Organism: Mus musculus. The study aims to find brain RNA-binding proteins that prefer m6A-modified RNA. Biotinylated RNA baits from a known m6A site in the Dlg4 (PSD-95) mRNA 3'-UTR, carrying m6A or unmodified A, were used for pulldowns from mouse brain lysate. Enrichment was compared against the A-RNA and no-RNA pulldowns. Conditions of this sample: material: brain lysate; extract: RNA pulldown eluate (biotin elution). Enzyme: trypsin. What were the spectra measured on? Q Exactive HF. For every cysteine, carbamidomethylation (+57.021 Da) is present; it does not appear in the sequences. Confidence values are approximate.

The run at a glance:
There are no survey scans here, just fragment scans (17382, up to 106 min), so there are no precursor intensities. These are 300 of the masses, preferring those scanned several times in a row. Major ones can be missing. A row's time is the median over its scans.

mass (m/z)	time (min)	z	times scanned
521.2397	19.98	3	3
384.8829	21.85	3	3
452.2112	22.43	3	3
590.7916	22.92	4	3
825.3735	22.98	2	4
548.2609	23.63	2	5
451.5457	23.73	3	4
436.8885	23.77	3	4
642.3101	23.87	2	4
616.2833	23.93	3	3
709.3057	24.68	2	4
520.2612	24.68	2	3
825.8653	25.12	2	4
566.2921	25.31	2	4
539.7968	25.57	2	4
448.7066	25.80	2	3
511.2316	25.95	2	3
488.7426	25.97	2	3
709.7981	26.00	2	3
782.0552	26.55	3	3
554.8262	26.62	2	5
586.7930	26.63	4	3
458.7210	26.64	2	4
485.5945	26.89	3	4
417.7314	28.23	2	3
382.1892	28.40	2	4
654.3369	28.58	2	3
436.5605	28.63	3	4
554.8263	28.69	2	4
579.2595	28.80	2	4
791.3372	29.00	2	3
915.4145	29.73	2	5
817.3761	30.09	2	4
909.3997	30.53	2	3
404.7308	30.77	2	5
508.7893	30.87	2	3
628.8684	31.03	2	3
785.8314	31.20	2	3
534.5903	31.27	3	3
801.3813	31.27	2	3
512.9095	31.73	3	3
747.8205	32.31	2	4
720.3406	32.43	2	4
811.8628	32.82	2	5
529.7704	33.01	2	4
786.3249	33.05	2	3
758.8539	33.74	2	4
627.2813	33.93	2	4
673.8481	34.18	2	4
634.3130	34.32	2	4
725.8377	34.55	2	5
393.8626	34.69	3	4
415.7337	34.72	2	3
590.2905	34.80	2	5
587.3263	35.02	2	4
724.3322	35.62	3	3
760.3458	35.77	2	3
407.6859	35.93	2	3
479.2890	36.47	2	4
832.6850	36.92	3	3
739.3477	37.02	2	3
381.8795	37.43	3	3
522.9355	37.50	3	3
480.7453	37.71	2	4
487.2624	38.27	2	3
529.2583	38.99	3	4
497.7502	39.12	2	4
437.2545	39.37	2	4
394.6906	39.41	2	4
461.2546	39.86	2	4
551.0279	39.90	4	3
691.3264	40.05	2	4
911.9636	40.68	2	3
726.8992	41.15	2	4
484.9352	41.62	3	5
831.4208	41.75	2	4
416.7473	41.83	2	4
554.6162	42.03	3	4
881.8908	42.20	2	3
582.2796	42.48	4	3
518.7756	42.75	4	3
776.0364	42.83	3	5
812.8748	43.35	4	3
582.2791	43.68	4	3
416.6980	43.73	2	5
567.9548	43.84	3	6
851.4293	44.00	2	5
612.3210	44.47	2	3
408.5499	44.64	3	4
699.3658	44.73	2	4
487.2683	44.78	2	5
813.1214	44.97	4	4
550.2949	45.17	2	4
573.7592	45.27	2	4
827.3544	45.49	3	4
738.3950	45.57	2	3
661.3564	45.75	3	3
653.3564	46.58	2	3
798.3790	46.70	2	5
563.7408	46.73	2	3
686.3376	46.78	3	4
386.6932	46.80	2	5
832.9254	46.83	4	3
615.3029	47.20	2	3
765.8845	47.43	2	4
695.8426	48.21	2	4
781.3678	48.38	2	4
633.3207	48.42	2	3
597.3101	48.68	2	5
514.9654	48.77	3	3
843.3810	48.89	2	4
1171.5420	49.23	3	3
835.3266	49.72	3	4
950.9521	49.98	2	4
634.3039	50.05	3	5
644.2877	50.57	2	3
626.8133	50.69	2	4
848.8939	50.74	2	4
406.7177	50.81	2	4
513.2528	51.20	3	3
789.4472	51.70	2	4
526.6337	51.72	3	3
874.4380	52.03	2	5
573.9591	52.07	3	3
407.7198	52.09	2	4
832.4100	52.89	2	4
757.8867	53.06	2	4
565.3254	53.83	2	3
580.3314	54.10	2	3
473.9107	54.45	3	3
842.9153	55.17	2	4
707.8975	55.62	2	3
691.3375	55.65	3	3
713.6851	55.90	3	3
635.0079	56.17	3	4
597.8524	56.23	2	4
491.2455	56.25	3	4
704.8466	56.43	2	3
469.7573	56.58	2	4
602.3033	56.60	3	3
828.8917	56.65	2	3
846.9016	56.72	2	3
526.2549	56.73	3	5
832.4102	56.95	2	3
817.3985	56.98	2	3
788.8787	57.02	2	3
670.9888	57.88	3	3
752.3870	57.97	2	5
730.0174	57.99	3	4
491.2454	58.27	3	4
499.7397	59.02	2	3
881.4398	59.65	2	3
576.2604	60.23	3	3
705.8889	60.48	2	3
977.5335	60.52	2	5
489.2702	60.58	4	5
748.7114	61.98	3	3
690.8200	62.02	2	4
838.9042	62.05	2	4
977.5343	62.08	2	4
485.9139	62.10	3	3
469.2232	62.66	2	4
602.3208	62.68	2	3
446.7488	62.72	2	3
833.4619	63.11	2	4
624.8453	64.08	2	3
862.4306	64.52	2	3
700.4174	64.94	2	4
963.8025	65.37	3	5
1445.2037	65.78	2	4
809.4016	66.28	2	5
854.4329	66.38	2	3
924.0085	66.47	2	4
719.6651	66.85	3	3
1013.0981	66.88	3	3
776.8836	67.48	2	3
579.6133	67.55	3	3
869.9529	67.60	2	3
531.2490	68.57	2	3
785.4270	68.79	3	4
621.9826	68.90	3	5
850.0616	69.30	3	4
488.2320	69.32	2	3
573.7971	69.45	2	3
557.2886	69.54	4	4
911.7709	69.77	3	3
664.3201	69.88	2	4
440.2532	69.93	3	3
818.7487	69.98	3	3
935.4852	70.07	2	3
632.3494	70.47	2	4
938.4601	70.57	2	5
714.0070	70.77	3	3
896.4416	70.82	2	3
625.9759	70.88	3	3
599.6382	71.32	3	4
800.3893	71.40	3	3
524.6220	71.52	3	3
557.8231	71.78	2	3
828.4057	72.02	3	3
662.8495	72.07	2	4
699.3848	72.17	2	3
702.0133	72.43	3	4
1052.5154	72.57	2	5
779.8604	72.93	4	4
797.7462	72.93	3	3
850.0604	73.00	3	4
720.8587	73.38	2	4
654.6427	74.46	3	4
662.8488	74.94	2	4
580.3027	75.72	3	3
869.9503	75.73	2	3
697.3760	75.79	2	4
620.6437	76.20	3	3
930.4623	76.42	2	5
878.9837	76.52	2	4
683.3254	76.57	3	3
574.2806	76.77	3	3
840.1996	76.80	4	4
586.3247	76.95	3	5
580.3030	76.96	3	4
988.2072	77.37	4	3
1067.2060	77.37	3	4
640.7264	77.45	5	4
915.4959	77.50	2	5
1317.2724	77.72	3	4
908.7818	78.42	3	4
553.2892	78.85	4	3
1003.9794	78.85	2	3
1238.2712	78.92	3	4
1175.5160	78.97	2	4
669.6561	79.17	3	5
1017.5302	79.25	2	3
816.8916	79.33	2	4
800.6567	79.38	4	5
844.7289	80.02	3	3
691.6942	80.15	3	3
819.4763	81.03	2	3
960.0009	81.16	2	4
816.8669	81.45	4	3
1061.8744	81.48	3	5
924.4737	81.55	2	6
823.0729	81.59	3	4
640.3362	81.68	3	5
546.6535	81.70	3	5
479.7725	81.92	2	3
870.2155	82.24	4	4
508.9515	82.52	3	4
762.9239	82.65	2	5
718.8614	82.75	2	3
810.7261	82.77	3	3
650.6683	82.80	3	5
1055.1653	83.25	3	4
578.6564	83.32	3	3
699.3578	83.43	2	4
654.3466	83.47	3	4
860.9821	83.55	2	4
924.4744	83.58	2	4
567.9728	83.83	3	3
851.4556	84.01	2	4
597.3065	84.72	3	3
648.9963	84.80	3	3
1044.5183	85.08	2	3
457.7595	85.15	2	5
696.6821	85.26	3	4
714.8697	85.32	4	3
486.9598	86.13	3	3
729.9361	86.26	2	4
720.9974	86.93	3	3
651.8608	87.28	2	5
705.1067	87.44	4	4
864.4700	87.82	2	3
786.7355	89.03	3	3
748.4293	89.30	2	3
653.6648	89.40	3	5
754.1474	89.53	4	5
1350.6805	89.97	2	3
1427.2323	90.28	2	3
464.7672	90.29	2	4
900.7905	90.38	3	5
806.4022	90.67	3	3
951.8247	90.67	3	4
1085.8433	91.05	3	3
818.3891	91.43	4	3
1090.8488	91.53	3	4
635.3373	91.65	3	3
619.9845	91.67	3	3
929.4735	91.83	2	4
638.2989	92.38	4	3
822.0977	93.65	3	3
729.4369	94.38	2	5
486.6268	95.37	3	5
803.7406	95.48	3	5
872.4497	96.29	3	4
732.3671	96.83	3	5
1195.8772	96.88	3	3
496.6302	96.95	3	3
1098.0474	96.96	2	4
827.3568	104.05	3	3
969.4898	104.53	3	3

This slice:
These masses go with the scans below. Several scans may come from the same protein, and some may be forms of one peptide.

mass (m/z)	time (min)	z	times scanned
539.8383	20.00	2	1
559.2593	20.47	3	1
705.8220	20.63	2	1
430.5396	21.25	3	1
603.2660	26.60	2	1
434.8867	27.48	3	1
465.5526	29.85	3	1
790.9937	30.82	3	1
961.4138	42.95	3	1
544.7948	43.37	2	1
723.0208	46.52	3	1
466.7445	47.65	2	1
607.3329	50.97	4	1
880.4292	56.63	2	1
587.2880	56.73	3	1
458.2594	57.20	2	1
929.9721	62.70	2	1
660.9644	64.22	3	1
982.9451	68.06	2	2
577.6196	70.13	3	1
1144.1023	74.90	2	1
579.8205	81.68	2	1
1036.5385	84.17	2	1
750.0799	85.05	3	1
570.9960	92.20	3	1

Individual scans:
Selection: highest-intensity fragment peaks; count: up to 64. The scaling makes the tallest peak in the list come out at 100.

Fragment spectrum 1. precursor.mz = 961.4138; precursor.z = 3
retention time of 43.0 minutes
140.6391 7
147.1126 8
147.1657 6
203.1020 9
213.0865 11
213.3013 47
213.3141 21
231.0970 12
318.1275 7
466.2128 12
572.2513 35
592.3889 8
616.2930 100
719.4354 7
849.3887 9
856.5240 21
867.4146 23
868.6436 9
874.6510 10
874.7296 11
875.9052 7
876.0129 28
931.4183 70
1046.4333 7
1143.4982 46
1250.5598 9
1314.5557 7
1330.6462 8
Ion assignments: 147.1126 (y1), 203.1020 (y3++), 213.0865 (b2-H2O), 231.0970 (b2), 318.1275 (b3), 466.2128 (y9++), 572.2513 (y11++), 616.2930 (y6), 849.3887 (b8), 867.4146 (y9-CH4SO), 931.4183 (y9), 1143.4982 (y11), 1250.5598 (y13-CH4SO), 1314.5557 (y13)
Peptide call: TESTTTLDSETTSDVGNPDPAM(ox)PGGEEK, 0.90
Source protein: Capping protein-inhibiting regulator of actin dynamics (Cracd, Q5PR69)

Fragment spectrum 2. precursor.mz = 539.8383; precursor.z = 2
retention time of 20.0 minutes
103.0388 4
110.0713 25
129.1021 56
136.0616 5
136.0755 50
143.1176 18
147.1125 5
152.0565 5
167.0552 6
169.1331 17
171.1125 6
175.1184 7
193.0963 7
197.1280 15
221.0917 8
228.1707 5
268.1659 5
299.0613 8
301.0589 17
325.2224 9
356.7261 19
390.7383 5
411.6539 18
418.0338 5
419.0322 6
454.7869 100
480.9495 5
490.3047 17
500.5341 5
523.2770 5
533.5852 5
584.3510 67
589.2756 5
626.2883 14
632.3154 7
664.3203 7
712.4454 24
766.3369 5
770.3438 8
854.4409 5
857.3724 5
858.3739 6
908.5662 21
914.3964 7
Ion assignments: 129.1021 (y1-H2O), 143.1176 (a2), 147.1125 (y1), 169.1331 (internal-PV-CO), 171.1125 (b2), 197.1280 (internal-PV), 228.1707 (internal-VK), 268.1659 (b3), 325.2224 (internal-PVK), 356.7261 (y6++), 454.7869 (y8++), 490.3047 (y9++), 584.3510 (y5), 712.4454 (y6), 908.5662 (y8)
Peptide call: VAPVKPSRPK, 0.99
Source protein: Capping protein-inhibiting regulator of actin dynamics (Cracd, Q5PR69)

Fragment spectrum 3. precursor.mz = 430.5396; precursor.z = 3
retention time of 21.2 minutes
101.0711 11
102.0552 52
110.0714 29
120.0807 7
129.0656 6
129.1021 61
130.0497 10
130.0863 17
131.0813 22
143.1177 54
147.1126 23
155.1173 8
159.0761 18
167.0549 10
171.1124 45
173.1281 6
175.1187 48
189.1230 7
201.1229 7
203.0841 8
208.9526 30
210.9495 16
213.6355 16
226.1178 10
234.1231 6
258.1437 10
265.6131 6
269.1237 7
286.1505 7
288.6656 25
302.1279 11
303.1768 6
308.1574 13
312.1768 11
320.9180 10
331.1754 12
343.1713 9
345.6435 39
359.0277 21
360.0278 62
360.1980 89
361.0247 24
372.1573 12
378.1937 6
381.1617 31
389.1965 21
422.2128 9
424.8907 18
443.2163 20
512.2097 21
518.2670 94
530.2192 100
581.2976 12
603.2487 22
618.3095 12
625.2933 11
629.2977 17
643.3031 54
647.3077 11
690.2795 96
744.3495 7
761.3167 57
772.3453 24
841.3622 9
Ion assignments: 101.0711 (imm Q), 102.0552 (a1), 175.1187 (y1), 265.6131 (b4++), 269.1237 (b2-NH3), 286.1505 (b2), 303.1768 (y2), 343.1713 (y3-NH3), 360.1980 (y3), 512.2097 (b4-H2O), 518.2670 (y5), 530.2192 (b4), 625.2933 (b5-H2O), 629.2977 (y6-H2O), 643.3031 (b5), 647.3077 (y6), 744.3495 (a6), 772.3453 (b6), 841.3622 (b7-H2O)
Peptide call: EREDLESAGQR, 0.99
Source protein: Capping protein-inhibiting regulator of actin dynamics (Cracd, Q5PR69)

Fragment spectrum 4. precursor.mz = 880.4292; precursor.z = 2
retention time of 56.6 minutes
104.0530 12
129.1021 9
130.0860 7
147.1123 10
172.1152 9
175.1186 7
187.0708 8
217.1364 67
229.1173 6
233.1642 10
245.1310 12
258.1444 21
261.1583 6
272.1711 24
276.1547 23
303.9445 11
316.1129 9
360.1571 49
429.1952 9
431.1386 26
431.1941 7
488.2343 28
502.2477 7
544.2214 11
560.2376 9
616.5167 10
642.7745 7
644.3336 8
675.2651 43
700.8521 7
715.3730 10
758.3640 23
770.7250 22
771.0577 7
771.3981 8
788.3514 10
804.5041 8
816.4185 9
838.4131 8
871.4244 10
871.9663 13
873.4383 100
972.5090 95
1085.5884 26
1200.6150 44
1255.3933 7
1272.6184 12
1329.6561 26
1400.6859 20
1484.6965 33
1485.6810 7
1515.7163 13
Ion assignments: 104.0530 (imm M), 129.1021 (y1-H2O), 130.0860 (y1-NH3), 147.1123 (y1), 187.0708 (internal-DA), 217.1364 (a2), 229.1173 (internal-LD), 245.1310 (b2), 258.1444 (y2-H2O), 276.1547 (y2), 316.1129 (internal-DAE), 360.1571 (b3), 429.1952 (internal-LDAE), 431.1386 (internal-DAED), 431.1941 (b4), 488.2343 (y4), 560.2376 (b5), 644.3336 (y5), 675.2651 (b6), 700.8521 (y13++), 715.3730 (y6), 758.3640 (y14++), 788.3514 (b7), 816.4185 (y7), 871.4244 (precursor-H2O++), 873.4383 (y8), 972.5090 (y9), 1085.5884 (y10), 1200.6150 (y11), 1272.6184 (b12), 1329.6561 (y12), 1400.6859 (y13), 1484.6965 (b14), 1515.7163 (y14)
Peptide call: MLDAEDIVGTARPDEK, 0.99
Source protein: Alpha-actinin-1 (Actn1, Q7TPR4)

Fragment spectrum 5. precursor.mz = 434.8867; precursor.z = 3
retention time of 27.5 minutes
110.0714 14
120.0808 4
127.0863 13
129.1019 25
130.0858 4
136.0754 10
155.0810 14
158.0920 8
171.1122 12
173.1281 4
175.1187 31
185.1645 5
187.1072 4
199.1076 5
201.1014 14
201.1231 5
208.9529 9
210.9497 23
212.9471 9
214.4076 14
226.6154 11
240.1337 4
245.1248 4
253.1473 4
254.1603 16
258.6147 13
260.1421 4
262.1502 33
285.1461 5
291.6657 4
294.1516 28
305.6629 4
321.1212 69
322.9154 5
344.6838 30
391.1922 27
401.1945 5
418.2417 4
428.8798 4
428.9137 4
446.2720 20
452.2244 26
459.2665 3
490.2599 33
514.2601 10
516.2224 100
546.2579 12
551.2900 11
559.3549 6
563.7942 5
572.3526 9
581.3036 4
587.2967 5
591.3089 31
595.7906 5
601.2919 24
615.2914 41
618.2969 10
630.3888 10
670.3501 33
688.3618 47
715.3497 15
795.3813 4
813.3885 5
Ion assignments: 158.0920 (y1-NH3), 171.1122 (internal-PT-CO), 173.1281 (internal-TV-CO), 175.1187 (y1), 199.1076 (internal-PT), 201.1014 (b3++), 201.1231 (internal-TV), 245.1248 (y2-NH3), 254.1603 (b2), 258.6147 (b4++), 262.1502 (y2), 344.6838 (y6++), 391.1922 (y3), 401.1945 (b3), 428.8798 (precursor-H2O+++), 452.2244 (b4-CH4SO), 490.2599 (y4), 516.2224 (b4), 551.2900 (b5-CH4SO), 587.2967 (a5), 591.3089 (y5), 615.2914 (b5), 670.3501 (y6-H2O), 688.3618 (y6), 795.3813 (b7-H2O), 813.3885 (b7)
Peptide call: RPM(ox)DVPTVESR, 0.99
Source protein: Capping protein-inhibiting regulator of actin dynamics (Cracd, Q5PR69)

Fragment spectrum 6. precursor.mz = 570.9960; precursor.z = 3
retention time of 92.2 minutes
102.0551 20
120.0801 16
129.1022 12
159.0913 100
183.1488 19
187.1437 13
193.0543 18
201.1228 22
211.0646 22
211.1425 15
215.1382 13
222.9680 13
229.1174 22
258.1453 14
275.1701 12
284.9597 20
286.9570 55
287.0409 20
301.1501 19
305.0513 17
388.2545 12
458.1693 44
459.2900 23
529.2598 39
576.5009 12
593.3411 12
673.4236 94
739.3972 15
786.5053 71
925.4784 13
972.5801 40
Ion assignments: 102.0551 (imm E), 129.1022 (y1-H2O), 159.0913 (imm W), 183.1488 (internal-PL-CO), 187.1437 (internal-IT-CO), 201.1228 (a2), 211.1425 (internal-PL), 215.1382 (internal-IT), 229.1174 (b2), 258.1453 (y2-NH3), 275.1701 (y2), 301.1501 (internal-TAQ), 388.2545 (y3), 459.2900 (y4), 529.2598 (b5), 673.4236 (y6), 739.3972 (b7), 786.5053 (y7), 925.4784 (b8), 972.5801 (y8)
Peptide call: VETAQPLWITLALQK, 0.99
Source protein: Capping protein-inhibiting regulator of actin dynamics (Cracd, Q5PR69)

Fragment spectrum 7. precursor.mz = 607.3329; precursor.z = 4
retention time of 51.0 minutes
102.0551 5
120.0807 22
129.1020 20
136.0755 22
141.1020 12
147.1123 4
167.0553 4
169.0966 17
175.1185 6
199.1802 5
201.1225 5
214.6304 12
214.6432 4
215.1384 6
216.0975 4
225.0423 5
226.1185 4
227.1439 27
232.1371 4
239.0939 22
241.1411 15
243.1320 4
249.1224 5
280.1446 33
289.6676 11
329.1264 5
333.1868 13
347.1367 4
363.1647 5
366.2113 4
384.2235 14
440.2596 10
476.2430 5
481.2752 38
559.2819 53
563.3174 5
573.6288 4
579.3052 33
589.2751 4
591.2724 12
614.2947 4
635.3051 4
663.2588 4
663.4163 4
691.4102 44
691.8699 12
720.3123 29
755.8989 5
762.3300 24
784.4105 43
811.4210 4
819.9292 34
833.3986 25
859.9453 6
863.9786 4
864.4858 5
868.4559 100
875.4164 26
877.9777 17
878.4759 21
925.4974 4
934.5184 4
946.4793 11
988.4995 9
Ion assignments: 102.0551 (imm E), 141.1020 (internal-PA-CO), 169.0966 (internal-PA), 175.1185 (y1), 201.1225 (internal-SL), 226.1185 (internal-PAG), 232.1371 (y2), 241.1411 (b5++), 280.1446 (y5++), 289.6676 (b6++), 333.1868 (y3), 366.2113 (b4-H2O), 384.2235 (b4), 481.2752 (b5), 559.2819 (y5), 563.3174 (y10++), 579.3052 (y16+++), 663.4163 (a7), 691.4102 (b7), 691.8699 (y12++), 755.8989 (y13++), 784.4105 (y14++), 811.4210 (y15-NH3++), 819.9292 (y15++), 859.9453 (y16-NH3++), 868.4559 (y16++), 877.9777 (b17++), 878.4759 (b17++ iso1), 934.5184 (b18++)
Peptide call: KPASPPLPAGQQERPSLIPETGR, 0.99
Source protein: Capping protein-inhibiting regulator of actin dynamics (Cracd, Q5PR69)
Likely interfering peptide: KM(ox)EEEVLLLEDQNSK, charge 3, m/z 607.64; its peaks: 147.1123 (y1), 476.2430 (y4), 591.2724 (y5), 663.2588 (b5), 720.3123 (y6), 762.3300 (b6), 833.3986 (y7), 875.4164 (b7), 946.4793 (y8), 988.4995 (b8)

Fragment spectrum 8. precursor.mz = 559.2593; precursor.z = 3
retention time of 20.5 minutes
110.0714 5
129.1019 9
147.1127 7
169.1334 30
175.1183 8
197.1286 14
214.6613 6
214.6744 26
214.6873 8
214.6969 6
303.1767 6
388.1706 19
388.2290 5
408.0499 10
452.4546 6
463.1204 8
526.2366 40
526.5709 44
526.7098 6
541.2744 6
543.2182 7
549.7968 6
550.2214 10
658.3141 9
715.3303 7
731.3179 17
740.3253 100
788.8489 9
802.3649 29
Ion assignments: 110.0714 (imm H), 169.1334 (a2), 175.1183 (y1), 197.1286 (b2), 303.1767 (y2), 526.2366 (y14+++), 526.5709 (y14+++ iso1), 550.2214 (internal-PEEGH), 658.3141 (y5), 715.3303 (y6), 731.3179 (y13-H2O++), 740.3253 (y13++), 788.8489 (y14++), 802.3649 (y7)
Peptide call: VPPEEGHQSGPEEQR, 0.99
Source protein: Capping protein-inhibiting regulator of actin dynamics (Cracd, Q5PR69)

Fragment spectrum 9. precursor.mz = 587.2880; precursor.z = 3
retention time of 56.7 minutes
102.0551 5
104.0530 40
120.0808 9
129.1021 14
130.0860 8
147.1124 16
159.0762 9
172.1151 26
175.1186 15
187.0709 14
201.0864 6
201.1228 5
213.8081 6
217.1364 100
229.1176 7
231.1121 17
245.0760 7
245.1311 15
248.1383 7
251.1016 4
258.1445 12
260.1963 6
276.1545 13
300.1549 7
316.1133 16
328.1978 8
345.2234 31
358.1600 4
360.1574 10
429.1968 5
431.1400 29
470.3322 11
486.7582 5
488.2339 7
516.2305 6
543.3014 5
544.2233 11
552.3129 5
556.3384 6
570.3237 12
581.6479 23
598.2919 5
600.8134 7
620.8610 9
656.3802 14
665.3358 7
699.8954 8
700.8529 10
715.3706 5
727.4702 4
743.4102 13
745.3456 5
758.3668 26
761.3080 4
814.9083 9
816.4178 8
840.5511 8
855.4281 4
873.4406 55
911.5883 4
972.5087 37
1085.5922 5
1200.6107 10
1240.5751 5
Same neutral mass as scan 4, in a different charge state and at about the same time. The peaks in common include scan 4's y6, y7, y8, y9, y10, y11, y13++ and y14++.
Ion assignments: 102.0551 (imm E), 104.0530 (imm M), 129.1021 (y1-H2O), 130.0860 (y1-NH3), 147.1124 (y1), 159.0762 (internal-GT), 187.0709 (internal-DA), 201.0864 (internal-AE), 201.1228 (internal-LD-CO), 217.1364 (a2), 229.1176 (internal-LD), 245.0760 (internal-ED), 245.1311 (b2), 258.1445 (y2-H2O), 276.1545 (y2), 300.1549 (internal-LDA), 316.1133 (internal-DAE), 358.1600 (internal-EDI), 360.1574 (b3), 429.1968 (internal-LDAE), 431.1400 (internal-DAED), 486.7582 (y9++), 488.2339 (y4), 543.3014 (y10++), 600.8134 (y11++), 665.3358 (y12++), 700.8529 (y13++), 715.3706 (y6), 758.3668 (y14++), 814.9083 (y15++), 816.4178 (y7), 855.4281 (y8-H2O), 873.4406 (y8), 972.5087 (y9), 1085.5922 (y10), 1200.6107 (y11)
Peptide call: MLDAEDIVGTARPDEK, 0.99
Source protein: Alpha-actinin-1 (Actn1, Q7TPR4)
Likely interfering peptide: QFSSAEEAALKEPIIK, charge 3, m/z 587.65; its peaks: 260.1963 (y2), 470.3322 (y4), 727.4702 (y6), 840.5511 (y7), 911.5883 (y8)

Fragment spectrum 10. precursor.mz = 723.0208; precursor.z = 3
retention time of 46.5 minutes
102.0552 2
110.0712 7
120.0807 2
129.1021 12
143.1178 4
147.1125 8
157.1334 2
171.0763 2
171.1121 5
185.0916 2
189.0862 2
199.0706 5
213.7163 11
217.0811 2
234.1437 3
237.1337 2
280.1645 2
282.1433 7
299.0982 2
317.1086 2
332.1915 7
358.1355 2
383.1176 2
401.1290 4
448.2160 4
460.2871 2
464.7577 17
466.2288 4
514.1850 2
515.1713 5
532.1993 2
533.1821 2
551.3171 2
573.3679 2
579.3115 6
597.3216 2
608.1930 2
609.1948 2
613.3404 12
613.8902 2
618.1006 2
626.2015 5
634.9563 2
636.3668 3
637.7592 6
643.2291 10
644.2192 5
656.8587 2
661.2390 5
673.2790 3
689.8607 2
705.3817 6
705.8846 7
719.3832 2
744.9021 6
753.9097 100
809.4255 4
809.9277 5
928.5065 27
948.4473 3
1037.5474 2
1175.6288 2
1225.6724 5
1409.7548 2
Ion assignments: 102.0552 (a1), 129.1021 (y1-H2O), 147.1125 (y1), 185.0916 (internal-PS), 189.0862 (a2), 199.0706 (b2-H2O), 217.0811 (b2), 282.1433 (internal-PPS), 299.0982 (internal-SDN-H2O), 317.1086 (internal-SDN), 332.1915 (y3), 358.1355 (internal-DNQ), 401.1290 (b4-H2O), 460.2871 (y4), 464.7577 (y8++), 466.2288 (internal-PPSPS), 515.1713 (b5-H2O), 533.1821 (b5), 573.3679 (y5), 579.3115 (internal-PPSPSL), 597.3216 (internal-PEELK), 613.3404 (y11++), 643.2291 (b6-H2O), 644.2192 (b6-NH3), 656.8587 (y12++), 661.2390 (b6), 705.3817 (y13++), 705.8846 (y13++ iso1), 744.9021 (y14-H2O++), 753.9097 (y14++), 809.4255 (y15-NH3++), 809.9277 (y15-NH3++ iso1), 928.5065 (y8), 1225.6724 (y11), 1409.7548 (y13)
Peptide call: ESSDNQPPSPSLPEELKGQK, 0.99
Source protein: Capping protein-inhibiting regulator of actin dynamics (Cracd, Q5PR69)

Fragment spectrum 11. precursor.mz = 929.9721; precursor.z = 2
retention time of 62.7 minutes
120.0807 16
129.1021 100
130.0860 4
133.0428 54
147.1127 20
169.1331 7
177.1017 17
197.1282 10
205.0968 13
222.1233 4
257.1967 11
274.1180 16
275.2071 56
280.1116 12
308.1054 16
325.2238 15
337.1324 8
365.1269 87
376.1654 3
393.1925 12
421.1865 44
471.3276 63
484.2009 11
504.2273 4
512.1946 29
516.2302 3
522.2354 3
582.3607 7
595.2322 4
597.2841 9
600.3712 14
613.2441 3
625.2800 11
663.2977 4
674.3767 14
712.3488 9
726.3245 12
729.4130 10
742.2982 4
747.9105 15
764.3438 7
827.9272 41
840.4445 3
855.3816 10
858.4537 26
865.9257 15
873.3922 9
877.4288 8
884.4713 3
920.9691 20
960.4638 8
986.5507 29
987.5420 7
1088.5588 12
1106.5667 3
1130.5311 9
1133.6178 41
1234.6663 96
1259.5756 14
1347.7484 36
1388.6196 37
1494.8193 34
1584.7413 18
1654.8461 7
Ion assignments: 120.0807 (imm F), 129.1021 (y1-H2O), 130.0860 (y1-NH3), 133.0428 (imm C(cam)), 147.1127 (y1), 169.1331 (internal-PV-CO), 177.1017 (a2), 197.1282 (internal-PV), 205.0968 (b2), 257.1967 (y2-H2O), 275.2071 (y2), 280.1116 (internal-FC-CO), 308.1054 (internal-FC), 325.2238 (internal-PVK), 337.1324 (a3), 365.1269 (b3), 421.1865 (internal-CFI), 471.3276 (y4), 484.2009 (a4), 512.1946 (b4), 516.2302 (internal-KEEE), 522.2354 (internal-CFIT), 582.3607 (y5-H2O), 597.2841 (a5), 600.3712 (y5), 625.2800 (b5), 674.3767 (y11++), 726.3245 (b6), 729.4130 (y6), 747.9105 (y12++), 827.9272 (y13++), 840.4445 (y7-H2O), 855.3816 (b7-H2O), 858.4537 (y7), 873.3922 (b7), 920.9691 (precursor-H2O++), 986.5507 (y8), 1130.5311 (b9), 1133.6178 (y9), 1234.6663 (y10), 1259.5756 (b10), 1347.7484 (y11), 1388.6196 (b11), 1494.8193 (y12), 1584.7413 (b13), 1654.8461 (y13)
Peptide call: GFCFITFKEEEPVKK, 0.99
Source protein: Heterogeneous nuclear ribonucleoprotein D0 (Hnrnpd, Q60668)

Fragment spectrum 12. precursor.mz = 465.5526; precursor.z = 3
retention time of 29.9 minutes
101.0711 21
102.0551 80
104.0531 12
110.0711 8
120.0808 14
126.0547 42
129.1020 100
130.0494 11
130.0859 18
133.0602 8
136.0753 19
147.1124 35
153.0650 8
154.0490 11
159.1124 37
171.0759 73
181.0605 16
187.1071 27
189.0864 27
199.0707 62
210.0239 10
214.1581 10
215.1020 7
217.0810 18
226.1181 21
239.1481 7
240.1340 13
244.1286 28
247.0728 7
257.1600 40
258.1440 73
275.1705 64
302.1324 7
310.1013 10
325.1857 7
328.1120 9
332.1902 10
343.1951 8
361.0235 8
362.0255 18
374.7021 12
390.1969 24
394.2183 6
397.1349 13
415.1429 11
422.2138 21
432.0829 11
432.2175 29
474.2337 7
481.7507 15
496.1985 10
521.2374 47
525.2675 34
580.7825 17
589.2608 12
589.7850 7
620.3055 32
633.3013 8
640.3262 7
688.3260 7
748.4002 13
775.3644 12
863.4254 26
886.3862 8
Ion assignments: 101.0711 (imm Q), 102.0551 (a1), 104.0531 (imm M), 129.1020 (y1-H2O), 130.0859 (y1-NH3), 147.1124 (y1), 159.1124 (internal-SV-CO), 187.1071 (internal-SV), 189.0864 (a2), 199.0707 (b2-H2O), 215.1020 (internal-VD), 217.0810 (b2), 244.1286 (internal-DK), 247.0728 (internal-MD), 257.1600 (y2-H2O), 258.1440 (y2-NH3), 275.1705 (y2), 302.1324 (internal-SVD), 328.1120 (b3-H2O), 343.1951 (internal-VDK), 374.7021 (y6++), 390.1969 (y3), 415.1429 (b4-H2O), 432.2175 (y7++), 474.2337 (internal-DKVM), 481.7507 (y8++), 521.2374 (y4), 525.2675 (y9++), 580.7825 (y10-H2O++), 589.7850 (y10++), 620.3055 (y5), 633.3013 (y11++), 748.4002 (y6), 863.4254 (y7)
Peptide call: ESESVDKVMDQK, 0.99
Source protein: Heterogeneous nuclear ribonucleoprotein D0 (Hnrnpd, Q60668)

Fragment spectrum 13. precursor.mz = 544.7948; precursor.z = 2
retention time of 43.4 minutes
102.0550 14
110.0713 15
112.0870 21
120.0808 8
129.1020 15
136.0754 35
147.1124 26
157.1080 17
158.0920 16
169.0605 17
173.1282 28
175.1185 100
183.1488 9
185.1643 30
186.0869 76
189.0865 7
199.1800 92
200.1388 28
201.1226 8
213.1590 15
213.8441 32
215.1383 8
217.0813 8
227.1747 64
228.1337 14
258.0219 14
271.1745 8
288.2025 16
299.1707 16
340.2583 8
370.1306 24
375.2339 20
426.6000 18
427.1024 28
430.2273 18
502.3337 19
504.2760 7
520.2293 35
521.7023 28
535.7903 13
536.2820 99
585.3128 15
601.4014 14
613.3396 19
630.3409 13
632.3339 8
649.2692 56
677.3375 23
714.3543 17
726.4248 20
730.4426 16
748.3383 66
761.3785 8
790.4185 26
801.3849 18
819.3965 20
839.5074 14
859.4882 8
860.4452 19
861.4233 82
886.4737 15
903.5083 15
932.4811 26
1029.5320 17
Ion assignments: 102.0550 (imm E), 112.0870 (imm R-NH3), 157.1080 (y1-H2O), 158.0920 (y1-NH3), 175.1185 (y1), 271.1745 (y2-NH3), 288.2025 (y2), 375.2339 (y3), 504.2760 (y4), 535.7903 (precursor-H2O++), 536.2820 (precursor-NH3++), 585.3128 (b4), 714.3543 (b5), 801.3849 (b6), 819.3965 (y6), 932.4811 (y7)
Peptide call: RLWEESLR, 0.99
Source protein: Capping protein-inhibiting regulator of actin dynamics (Cracd, Q5PR69)

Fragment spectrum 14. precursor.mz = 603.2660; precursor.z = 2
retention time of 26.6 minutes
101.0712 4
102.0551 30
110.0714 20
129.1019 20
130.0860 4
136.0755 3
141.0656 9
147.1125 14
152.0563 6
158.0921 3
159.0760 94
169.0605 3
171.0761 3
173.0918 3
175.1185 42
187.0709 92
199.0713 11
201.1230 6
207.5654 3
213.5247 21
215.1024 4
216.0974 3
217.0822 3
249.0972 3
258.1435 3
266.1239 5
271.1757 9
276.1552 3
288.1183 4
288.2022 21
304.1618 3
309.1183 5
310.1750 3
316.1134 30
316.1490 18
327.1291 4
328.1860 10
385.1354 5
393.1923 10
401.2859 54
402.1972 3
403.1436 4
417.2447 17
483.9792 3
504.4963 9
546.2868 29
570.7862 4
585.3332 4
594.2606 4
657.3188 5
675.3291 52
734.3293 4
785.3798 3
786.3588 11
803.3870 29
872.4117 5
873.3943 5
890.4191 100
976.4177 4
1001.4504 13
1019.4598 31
Ion assignments: 101.0712 (imm Q), 102.0551 (imm E), 158.0921 (y1-NH3), 159.0760 (a2), 169.0605 (b2-H2O), 175.1185 (y1), 187.0709 (b2), 199.0713 (internal-ES-H2O), 216.0974 (internal-SQ), 217.0822 (internal-ES), 271.1757 (y2-NH3), 288.1183 (a3), 288.2022 (y2), 316.1134 (b3), 385.1354 (b4-H2O), 393.1923 (y6-H2O++), 402.1972 (y6++), 403.1436 (b4), 417.2447 (y3), 546.2868 (y4), 594.2606 (precursor-H2O++), 657.3188 (y5-H2O), 675.3291 (y5), 785.3798 (y6-H2O), 786.3588 (y6-NH3), 803.3870 (y6), 872.4117 (y7-H2O), 873.3943 (y7-NH3), 890.4191 (y7), 1001.4504 (y8-H2O), 1019.4598 (y8)
Peptide call: DAESQEEELR, 0.99
Source protein: Capping protein-inhibiting regulator of actin dynamics (Cracd, Q5PR69)

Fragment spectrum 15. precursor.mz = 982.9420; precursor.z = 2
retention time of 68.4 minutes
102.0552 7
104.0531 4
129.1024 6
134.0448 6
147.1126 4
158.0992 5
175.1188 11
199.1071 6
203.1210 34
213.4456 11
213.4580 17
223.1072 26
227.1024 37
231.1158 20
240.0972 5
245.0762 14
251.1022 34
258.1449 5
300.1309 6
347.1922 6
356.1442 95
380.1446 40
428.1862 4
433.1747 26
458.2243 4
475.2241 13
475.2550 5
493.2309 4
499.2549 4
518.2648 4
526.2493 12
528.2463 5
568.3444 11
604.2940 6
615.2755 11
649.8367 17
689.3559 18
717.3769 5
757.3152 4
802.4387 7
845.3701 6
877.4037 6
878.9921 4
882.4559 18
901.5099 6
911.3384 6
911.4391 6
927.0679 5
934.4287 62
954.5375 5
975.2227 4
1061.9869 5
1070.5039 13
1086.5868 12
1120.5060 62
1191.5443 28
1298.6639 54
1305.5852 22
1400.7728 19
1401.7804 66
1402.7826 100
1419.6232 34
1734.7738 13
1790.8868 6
Ion assignments: 102.0552 (imm E), 104.0531 (imm M), 129.1024 (y1-H2O), 147.1126 (y1), 203.1210 (a2), 231.1158 (b2), 258.1449 (y2-H2O), 300.1309 (internal-NNA), 347.1922 (y3), 433.1747 (b4), 458.2243 (y4-NH3), 475.2550 (y4), 528.2463 (b5-H2O), 604.2940 (y5), 717.3769 (y6), 757.3152 (b7-NH3), 877.4037 (y7), 934.4287 (y8), 1120.5060 (y9), 1191.5443 (y10), 1305.5852 (y11), 1419.6232 (y12), 1734.7738 (y15)
Peptide call: MVSDINNAWGCLEQAEK, 0.99
Source protein: Alpha-actinin-1 (Actn1, Q7TPR4)

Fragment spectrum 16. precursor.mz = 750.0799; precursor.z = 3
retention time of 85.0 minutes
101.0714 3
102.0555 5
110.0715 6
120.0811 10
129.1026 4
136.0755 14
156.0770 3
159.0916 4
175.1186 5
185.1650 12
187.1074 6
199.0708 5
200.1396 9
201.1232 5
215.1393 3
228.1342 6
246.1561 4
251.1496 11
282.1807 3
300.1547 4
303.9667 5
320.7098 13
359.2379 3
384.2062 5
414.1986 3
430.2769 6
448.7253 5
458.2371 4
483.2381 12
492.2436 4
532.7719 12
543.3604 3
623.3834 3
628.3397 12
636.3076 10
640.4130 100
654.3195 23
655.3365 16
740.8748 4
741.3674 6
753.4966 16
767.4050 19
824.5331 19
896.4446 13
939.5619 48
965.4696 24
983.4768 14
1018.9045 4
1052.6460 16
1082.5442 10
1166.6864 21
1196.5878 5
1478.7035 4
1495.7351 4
Ion assignments: 102.0555 (imm E), 110.0715 (imm H), 175.1186 (y1), 187.1074 (internal-SV), 200.1396 (internal-NL-CO), 201.1232 (internal-LS), 215.1393 (internal-TI), 228.1342 (internal-NL), 246.1561 (y2), 251.1496 (b2), 282.1807 (internal-AIP), 300.1547 (internal-LDA), 320.7098 (y6++), 359.2379 (y3), 384.2062 (b8++), 414.1986 (internal-NLDA), 430.2769 (y4), 448.7253 (b9++), 483.2381 (b10-H2O++), 492.2436 (b10++), 532.7719 (b11-H2O++), 543.3604 (y5), 623.3834 (y6-NH3), 636.3076 (b7-H2O), 640.4130 (y6), 654.3195 (b7), 655.3365 (b13++), 753.4966 (y7), 767.4050 (b8), 824.5331 (y8), 896.4446 (b9), 939.5619 (y9), 965.4696 (b10-H2O), 983.4768 (b10), 1052.6460 (y10), 1082.5442 (b11), 1166.6864 (y11), 1196.5878 (b12), 1478.7035 (b15-NH3), 1495.7351 (b15)
Peptide call: HLSSAGTIESVNLDAIPLAIAR, 0.99
Source protein: Capping protein-inhibiting regulator of actin dynamics (Cracd, Q5PR69)

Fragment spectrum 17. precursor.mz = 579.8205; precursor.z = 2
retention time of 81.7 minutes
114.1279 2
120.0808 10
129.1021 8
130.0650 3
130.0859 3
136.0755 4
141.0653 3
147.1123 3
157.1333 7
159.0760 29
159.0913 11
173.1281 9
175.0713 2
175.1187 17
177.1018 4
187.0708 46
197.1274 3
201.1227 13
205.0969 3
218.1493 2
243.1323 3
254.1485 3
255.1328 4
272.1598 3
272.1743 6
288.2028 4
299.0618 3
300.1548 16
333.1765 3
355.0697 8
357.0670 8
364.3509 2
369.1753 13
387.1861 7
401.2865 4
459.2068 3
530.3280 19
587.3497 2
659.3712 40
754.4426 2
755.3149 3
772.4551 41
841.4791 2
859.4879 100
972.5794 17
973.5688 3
Ion assignments: 159.0760 (a2), 173.1281 (internal-LS-CO), 175.1187 (y1), 187.0708 (b2), 201.1227 (internal-LS), 243.1323 (internal-LE), 272.1598 (a3), 288.2028 (y2), 300.1548 (b3), 369.1753 (b4-H2O), 387.1861 (b4), 401.2865 (y3), 459.2068 (internal-SLEE), 530.3280 (y4), 659.3712 (y5), 754.4426 (y6-H2O), 772.4551 (y6), 841.4791 (y7-H2O), 859.4879 (y7), 972.5794 (y8)
Peptide call: DALSLEEILR, 0.99
Source protein: Spire type actin nucleation factor 1 (Spire1, A0A5H1ZRL1)

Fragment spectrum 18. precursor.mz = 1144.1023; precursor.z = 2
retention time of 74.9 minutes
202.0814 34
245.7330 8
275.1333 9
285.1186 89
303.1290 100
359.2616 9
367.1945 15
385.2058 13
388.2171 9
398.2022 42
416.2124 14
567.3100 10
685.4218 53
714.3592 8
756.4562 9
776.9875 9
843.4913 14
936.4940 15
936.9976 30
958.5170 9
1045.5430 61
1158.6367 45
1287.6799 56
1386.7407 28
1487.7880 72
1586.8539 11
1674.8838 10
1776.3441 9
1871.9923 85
Ion assignments: 202.0814 (b2), 275.1333 (a3), 285.1186 (b3-H2O), 303.1290 (b3), 359.2616 (y3), 385.2058 (internal-PTSV), 388.2171 (a4), 398.2022 (b4-H2O), 416.2124 (b4), 685.4218 (y7), 756.4562 (y8), 843.4913 (y9), 936.4940 (y19++), 936.9976 (y19++ iso1), 958.5170 (y10), 1045.5430 (y11), 1158.6367 (y12), 1287.6799 (y13), 1386.7407 (y14), 1487.7880 (y15), 1586.8539 (y16), 1871.9923 (y19)
Peptide call: SNTLPTSVTVEISDSAPSAALVK, 0.99
Source protein: Capping protein-inhibiting regulator of actin dynamics (Cracd, Q5PR69)

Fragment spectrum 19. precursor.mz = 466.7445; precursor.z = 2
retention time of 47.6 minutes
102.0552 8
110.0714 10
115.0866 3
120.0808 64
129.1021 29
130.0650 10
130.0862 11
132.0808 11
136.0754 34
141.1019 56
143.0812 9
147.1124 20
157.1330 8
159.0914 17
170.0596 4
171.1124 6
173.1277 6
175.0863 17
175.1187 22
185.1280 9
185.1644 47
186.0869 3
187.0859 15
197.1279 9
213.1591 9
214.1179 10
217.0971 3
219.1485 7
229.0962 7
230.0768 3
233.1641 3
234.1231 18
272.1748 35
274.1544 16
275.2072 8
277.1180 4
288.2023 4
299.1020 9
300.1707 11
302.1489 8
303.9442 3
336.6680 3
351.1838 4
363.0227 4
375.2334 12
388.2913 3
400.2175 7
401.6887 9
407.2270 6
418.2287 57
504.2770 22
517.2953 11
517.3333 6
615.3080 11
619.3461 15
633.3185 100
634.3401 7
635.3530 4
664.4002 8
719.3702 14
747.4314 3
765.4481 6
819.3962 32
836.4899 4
Compared with scan 13, this peptide measures about 156.10 Da lighter. Recurring here: that scan's y1, y2, y3, y4 and y6.
Ion assignments: 102.0552 (imm E), 159.0914 (imm W), 175.1187 (y1), 272.1748 (a2), 288.2023 (y2), 300.1707 (b2), 375.2334 (y3), 401.6887 (y6-NH3++), 504.2770 (y4), 615.3080 (y5-H2O), 633.3185 (y5), 819.3962 (y6)
Peptide call: LWEESLR, 0.99
Source protein: Capping protein-inhibiting regulator of actin dynamics (Cracd, Q5PR69)

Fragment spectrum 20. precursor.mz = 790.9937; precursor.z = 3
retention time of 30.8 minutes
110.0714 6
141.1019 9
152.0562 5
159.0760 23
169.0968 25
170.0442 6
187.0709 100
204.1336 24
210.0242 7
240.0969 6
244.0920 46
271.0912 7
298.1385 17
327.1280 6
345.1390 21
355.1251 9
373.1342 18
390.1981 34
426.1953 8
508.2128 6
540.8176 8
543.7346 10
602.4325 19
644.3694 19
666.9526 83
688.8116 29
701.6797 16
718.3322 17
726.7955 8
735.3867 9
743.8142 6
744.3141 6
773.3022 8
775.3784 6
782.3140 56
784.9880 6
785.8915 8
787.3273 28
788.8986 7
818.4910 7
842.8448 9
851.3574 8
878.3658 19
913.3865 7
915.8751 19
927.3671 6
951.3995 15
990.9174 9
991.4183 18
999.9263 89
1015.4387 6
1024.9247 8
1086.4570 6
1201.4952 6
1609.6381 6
Ion assignments: 110.0714 (imm H), 141.1019 (internal-PA-CO), 159.0760 (a2), 169.0968 (internal-PA), 187.0709 (b2), 204.1336 (y2), 244.0920 (b3), 298.1385 (internal-EPA), 345.1390 (a4), 355.1251 (b4-H2O), 373.1342 (b4), 390.1981 (y4), 426.1953 (internal-PAEQ), 508.2128 (y10++), 543.7346 (y11++), 718.3322 (y8), 743.8142 (y15++), 744.3141 (y15++ iso1), 784.9880 (precursor-H2O+++), 787.3273 (y16++), 842.8448 (y17-NH3++), 851.3574 (y17++), 878.3658 (y9), 915.8751 (y18++), 951.3995 (y19++), 990.9174 (y20-H2O++), 991.4183 (y20-NH3++), 999.9263 (y20++), 1086.4570 (y11), 1201.4952 (y12)
Peptide call: GEGEPAEQSGDLDAHCGGVDGEGK, 0.99
Source protein: Capping protein-inhibiting regulator of actin dynamics (Cracd, Q5PR69)

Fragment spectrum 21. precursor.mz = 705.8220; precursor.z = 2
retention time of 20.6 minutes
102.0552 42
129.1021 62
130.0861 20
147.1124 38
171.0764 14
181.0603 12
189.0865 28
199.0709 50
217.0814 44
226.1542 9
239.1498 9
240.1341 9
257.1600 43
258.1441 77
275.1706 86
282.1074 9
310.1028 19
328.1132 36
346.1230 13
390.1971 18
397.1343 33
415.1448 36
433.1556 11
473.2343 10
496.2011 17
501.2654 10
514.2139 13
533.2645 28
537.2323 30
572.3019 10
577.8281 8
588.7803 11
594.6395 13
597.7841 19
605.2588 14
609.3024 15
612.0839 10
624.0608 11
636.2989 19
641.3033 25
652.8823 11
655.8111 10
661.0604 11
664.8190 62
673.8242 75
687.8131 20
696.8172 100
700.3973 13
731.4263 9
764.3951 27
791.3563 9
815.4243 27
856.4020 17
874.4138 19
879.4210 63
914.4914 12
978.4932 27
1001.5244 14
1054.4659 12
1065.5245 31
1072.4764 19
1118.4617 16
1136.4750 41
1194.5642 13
Relative to scan 12, this peptide measures about 15.99 Da heavier. The peaks in common include that scan's b2, y1, y2 and y3. Moved by the same mass, divided by the ion's charge: that scan's y4 to 537.2323, y5 to 636.2989, y6 to 764.3951, y7 to 879.4210, y9++ to 533.2645.
Ion assignments: 102.0552 (a1), 129.1021 (y1-H2O), 130.0861 (y1-NH3), 147.1124 (y1), 189.0865 (a2), 199.0709 (b2-H2O), 217.0814 (b2), 257.1600 (y2-H2O), 258.1441 (y2-NH3), 275.1706 (y2), 328.1132 (b3-H2O), 346.1230 (b3), 390.1971 (y3), 415.1448 (b4-H2O), 433.1556 (b4), 473.2343 (y4-CH4SO), 501.2654 (y9-CH4SO++), 514.2139 (b5-H2O), 533.2645 (y9++), 537.2323 (y4), 572.3019 (y5-CH4SO), 588.7803 (y10-H2O++), 597.7841 (y10++), 609.3024 (y11-CH4SO++), 636.2989 (y5), 641.3033 (y11++), 673.8242 (precursor-CH4SO++), 696.8172 (precursor-H2O++), 700.3973 (y6-CH4SO), 764.3951 (y6), 815.4243 (y7-CH4SO), 856.4020 (b8-H2O), 874.4138 (b8), 879.4210 (y7), 914.4914 (y8-CH4SO), 978.4932 (y8), 1001.5244 (y9-CH4SO), 1065.5245 (y9), 1072.4764 (b10-CH4SO), 1118.4617 (b10-H2O), 1136.4750 (b10), 1194.5642 (y10)
Peptide call: ESESVDKVM(ox)DQK, 0.99
Source protein: Heterogeneous nuclear ribonucleoprotein D0 (Hnrnpd, Q60668)

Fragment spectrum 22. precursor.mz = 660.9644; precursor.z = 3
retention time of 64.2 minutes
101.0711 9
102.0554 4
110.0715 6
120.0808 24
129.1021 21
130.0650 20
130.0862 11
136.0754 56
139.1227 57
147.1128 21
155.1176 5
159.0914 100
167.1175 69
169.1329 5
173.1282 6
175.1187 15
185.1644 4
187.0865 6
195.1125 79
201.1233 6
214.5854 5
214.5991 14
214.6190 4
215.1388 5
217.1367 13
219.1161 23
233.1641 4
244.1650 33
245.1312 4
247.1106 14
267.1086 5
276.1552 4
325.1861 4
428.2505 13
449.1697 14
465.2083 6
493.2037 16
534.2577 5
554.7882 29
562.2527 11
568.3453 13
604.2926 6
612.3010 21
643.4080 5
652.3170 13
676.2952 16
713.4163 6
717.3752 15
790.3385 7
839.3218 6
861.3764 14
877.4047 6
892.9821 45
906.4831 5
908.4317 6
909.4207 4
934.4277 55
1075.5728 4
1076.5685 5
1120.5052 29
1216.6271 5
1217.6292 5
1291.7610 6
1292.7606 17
Compared with scan 15, this peptide measures about 16.00 Da heavier. Shared peaks include that scan's y1, y5, y6, y7, y8 and y9. Moved by the same mass: that scan's b2 to 247.1106, b4 to 449.1697.
Ion assignments: 101.0711 (imm Q), 102.0554 (imm E), 129.1021 (y1-H2O), 130.0862 (y1-NH3), 147.1128 (y1), 159.0914 (imm W), 219.1161 (a2), 247.1106 (b2), 276.1552 (y2), 449.1697 (b4), 534.2577 (a5), 562.2527 (b5), 604.2926 (y5), 612.3010 (b6-CH4SO), 676.2952 (b6), 717.3752 (y6), 790.3385 (b7), 861.3764 (b8), 877.4047 (y7), 934.4277 (y8), 1120.5052 (y9)
Peptide call: M(ox)VSDINNAWGCLEQAEK, 0.99
Source protein: Alpha-actinin-1 (Actn1, Q7TPR4)

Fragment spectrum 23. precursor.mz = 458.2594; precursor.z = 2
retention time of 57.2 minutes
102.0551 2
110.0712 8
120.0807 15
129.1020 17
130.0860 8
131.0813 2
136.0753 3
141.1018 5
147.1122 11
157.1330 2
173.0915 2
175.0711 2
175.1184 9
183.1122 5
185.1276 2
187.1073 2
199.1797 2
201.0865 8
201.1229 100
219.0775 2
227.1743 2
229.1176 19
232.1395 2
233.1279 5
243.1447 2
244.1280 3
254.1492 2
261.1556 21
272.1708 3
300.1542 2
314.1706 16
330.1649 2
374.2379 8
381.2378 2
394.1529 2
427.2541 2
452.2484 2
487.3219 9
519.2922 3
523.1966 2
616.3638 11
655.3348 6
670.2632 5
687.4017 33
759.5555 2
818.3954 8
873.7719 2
Ion assignments: 102.0551 (imm E), 129.1020 (y1-H2O), 130.0860 (y1-NH3), 147.1122 (y1), 157.1330 (internal-LA-CO), 173.0915 (internal-AE-CO), 185.1276 (internal-LA), 199.1797 (internal-LI-CO), 201.0865 (internal-AE), 201.1229 (a2), 227.1743 (internal-LI), 229.1176 (b2), 243.1447 (y2-H2O), 244.1280 (y2-NH3), 261.1556 (y2), 300.1542 (b3), 314.1706 (internal-LAE), 374.2379 (y3), 427.2541 (internal-LAEL), 487.3219 (y4), 616.3638 (y5), 687.4017 (y6)
Peptide call: DLAELINK, 0.99
Source protein: Protein-tyrosine kinase 2-beta (Ptk2b, Q9QVP9)

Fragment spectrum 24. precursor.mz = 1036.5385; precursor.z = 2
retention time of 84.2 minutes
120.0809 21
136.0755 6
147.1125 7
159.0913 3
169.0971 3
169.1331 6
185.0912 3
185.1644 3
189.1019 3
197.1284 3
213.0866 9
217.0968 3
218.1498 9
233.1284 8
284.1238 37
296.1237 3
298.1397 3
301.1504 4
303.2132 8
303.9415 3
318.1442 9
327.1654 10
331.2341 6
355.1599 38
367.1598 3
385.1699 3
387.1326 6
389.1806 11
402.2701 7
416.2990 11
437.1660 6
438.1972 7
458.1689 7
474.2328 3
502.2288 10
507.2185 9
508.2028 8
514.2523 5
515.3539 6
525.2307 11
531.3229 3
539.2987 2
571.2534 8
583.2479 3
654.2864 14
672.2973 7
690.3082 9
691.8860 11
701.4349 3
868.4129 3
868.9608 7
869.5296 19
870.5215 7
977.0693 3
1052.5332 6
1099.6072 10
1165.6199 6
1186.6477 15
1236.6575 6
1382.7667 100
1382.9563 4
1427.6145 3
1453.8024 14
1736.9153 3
Ion assignments: 120.0809 (imm F), 147.1125 (y1), 159.0913 (imm W), 169.0971 (internal-AP), 169.1331 (internal-PV-CO), 185.0912 (internal-PD-CO), 197.1284 (internal-PV), 213.0866 (internal-PD), 217.0968 (b2-H2O), 218.1498 (y2), 284.1238 (internal-PDA), 298.1397 (internal-EPA), 318.1442 (b3-H2O), 331.2341 (y3), 355.1599 (internal-PDAA), 385.1699 (internal-TPDA), 402.2701 (y4), 514.2523 (internal-PVSTE), 515.3539 (y5), 539.2987 (internal-PAWLA), 672.2973 (b7-H2O), 690.3082 (b7), 691.8860 (y13++), 701.4349 (y6), 868.4129 (b9-H2O), 868.9608 (y17++), 869.5296 (y8), 1099.6072 (y10), 1186.6477 (y11), 1382.7667 (y13), 1453.8024 (y14), 1736.9153 (y17)
Peptide call: FSTPDAAPVSTEPAWLALAK, 0.99
Source protein: Capping protein-inhibiting regulator of actin dynamics (Cracd, Q5PR69)

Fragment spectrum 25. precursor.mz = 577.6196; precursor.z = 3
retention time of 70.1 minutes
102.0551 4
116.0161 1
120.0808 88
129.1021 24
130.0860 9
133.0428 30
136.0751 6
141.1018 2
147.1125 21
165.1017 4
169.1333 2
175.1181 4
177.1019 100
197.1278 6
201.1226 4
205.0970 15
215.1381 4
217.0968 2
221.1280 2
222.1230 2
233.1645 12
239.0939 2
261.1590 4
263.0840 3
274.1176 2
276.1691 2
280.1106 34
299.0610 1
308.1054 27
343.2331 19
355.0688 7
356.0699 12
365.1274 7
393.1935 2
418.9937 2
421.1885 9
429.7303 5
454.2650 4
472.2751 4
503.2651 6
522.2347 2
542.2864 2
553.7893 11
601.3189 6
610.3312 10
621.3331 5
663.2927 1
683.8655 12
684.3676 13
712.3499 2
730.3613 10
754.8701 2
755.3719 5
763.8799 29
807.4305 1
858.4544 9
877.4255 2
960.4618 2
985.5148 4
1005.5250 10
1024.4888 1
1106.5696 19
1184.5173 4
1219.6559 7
Against scan 11, this peptide measures about 128.09 Da lighter. Recurring here: that scan's b2, b3 and y1. Shifted by that mass: scan 11's y4 to 343.2331 (y3 here), y5 to 472.2751 (y4 here), y6 to 601.3189 (y5 here), y7 to 730.3613 (y6 here), y8 to 858.4544 (y7 here).
Ion assignments: 102.0551 (imm E), 120.0808 (imm F), 129.1021 (y1-H2O), 130.0860 (y1-NH3), 133.0428 (imm C(cam)), 147.1125 (y1), 169.1333 (internal-PV-CO), 177.1019 (a2), 197.1278 (internal-PV), 205.0970 (b2), 215.1381 (internal-IT), 233.1645 (internal-FI-CO), 261.1590 (internal-FI), 276.1691 (internal-FK), 280.1106 (internal-FC-CO), 308.1054 (internal-FC), 343.2331 (y3), 365.1274 (b3), 421.1885 (internal-CFI), 429.7303 (y7++), 454.2650 (y4-H2O), 472.2751 (y4), 503.2651 (y8++), 522.2347 (internal-CFIT), 553.7893 (y9++), 601.3189 (y5), 610.3312 (y10++), 683.8655 (y11++), 684.3676 (y11++ iso1), 712.3499 (y6-H2O), 730.3613 (y6), 754.8701 (y12-H2O++), 755.3719 (y12-NH3++), 763.8799 (y12++), 858.4544 (y7), 1005.5250 (y8), 1106.5696 (y9), 1219.6559 (y10)
Peptide call: GFCFITFKEEEPVK, 0.99
Source protein: Heterogeneous nuclear ribonucleoprotein D0 (Hnrnpd, Q60668)

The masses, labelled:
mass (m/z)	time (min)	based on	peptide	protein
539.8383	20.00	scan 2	VAPVKPSRPK	Cracd
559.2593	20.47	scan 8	VPPEEGHQSGPEEQR	Cracd
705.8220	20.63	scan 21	ESESVDKVM(ox)DQK	Hnrnpd
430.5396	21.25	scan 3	EREDLESAGQR	Cracd
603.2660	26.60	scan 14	DAESQEEELR	Cracd
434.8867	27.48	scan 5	RPM(ox)DVPTVESR	Cracd
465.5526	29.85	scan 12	ESESVDKVMDQK	Hnrnpd
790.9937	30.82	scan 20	GEGEPAEQSGDLDAHCGGVDGEGK	Cracd
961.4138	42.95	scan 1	TESTTTLDSETTSDVGNPDPAM(ox)PGGEEK	Cracd
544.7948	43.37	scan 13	RLWEESLR	Cracd
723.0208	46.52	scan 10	ESSDNQPPSPSLPEELKGQK	Cracd
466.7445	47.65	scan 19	LWEESLR	Cracd
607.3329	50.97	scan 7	KPASPPLPAGQQERPSLIPETGR	Cracd
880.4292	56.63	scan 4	MLDAEDIVGTARPDEK	Actn1
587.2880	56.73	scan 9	MLDAEDIVGTARPDEK	Actn1
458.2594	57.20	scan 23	DLAELINK	Ptk2b
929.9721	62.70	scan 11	GFCFITFKEEEPVKK	Hnrnpd
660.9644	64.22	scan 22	M(ox)VSDINNAWGCLEQAEK	Actn1
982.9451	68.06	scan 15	MVSDINNAWGCLEQAEK	Actn1
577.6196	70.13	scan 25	GFCFITFKEEEPVK	Hnrnpd
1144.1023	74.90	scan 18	SNTLPTSVTVEISDSAPSAALVK	Cracd
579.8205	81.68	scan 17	DALSLEEILR	Spire1
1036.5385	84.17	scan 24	FSTPDAAPVSTEPAWLALAK	Cracd
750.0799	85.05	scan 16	HLSSAGTIESVNLDAIPLAIAR	Cracd
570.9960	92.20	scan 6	VETAQPLWITLALQK	Cracd

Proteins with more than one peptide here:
- Scans 1, 2, 3, 5, 6, 7, 8, 10, 13, 14, 16, 18, 19, 20 and 24: 15 peptides of Capping protein-inhibiting regulator of actin dynamics (Cracd, Q5PR69). These scans cover residues 119-128, 130-151, 259-266, 301-315, 437-446, 523-533, 541-564, 708-718, 875-902, 1068-1087, 1097-1119, 1140-1154, 1230-1252 and 1258-1277 of its 1291 residues.
- Scans 4, 9, 15 and 22: 2 peptides of Alpha-actinin-1 (Actn1, Q7TPR4). These scans cover residues 221-236 and 360-376 of its 892 residues.
- Scans 11, 12, 21 and 25: 3 peptides of Heterogeneous nuclear ribonucleoprotein D0 (Hnrnpd, Q60668). These scans cover residues 147-158 and 224-238 of its 355 residues.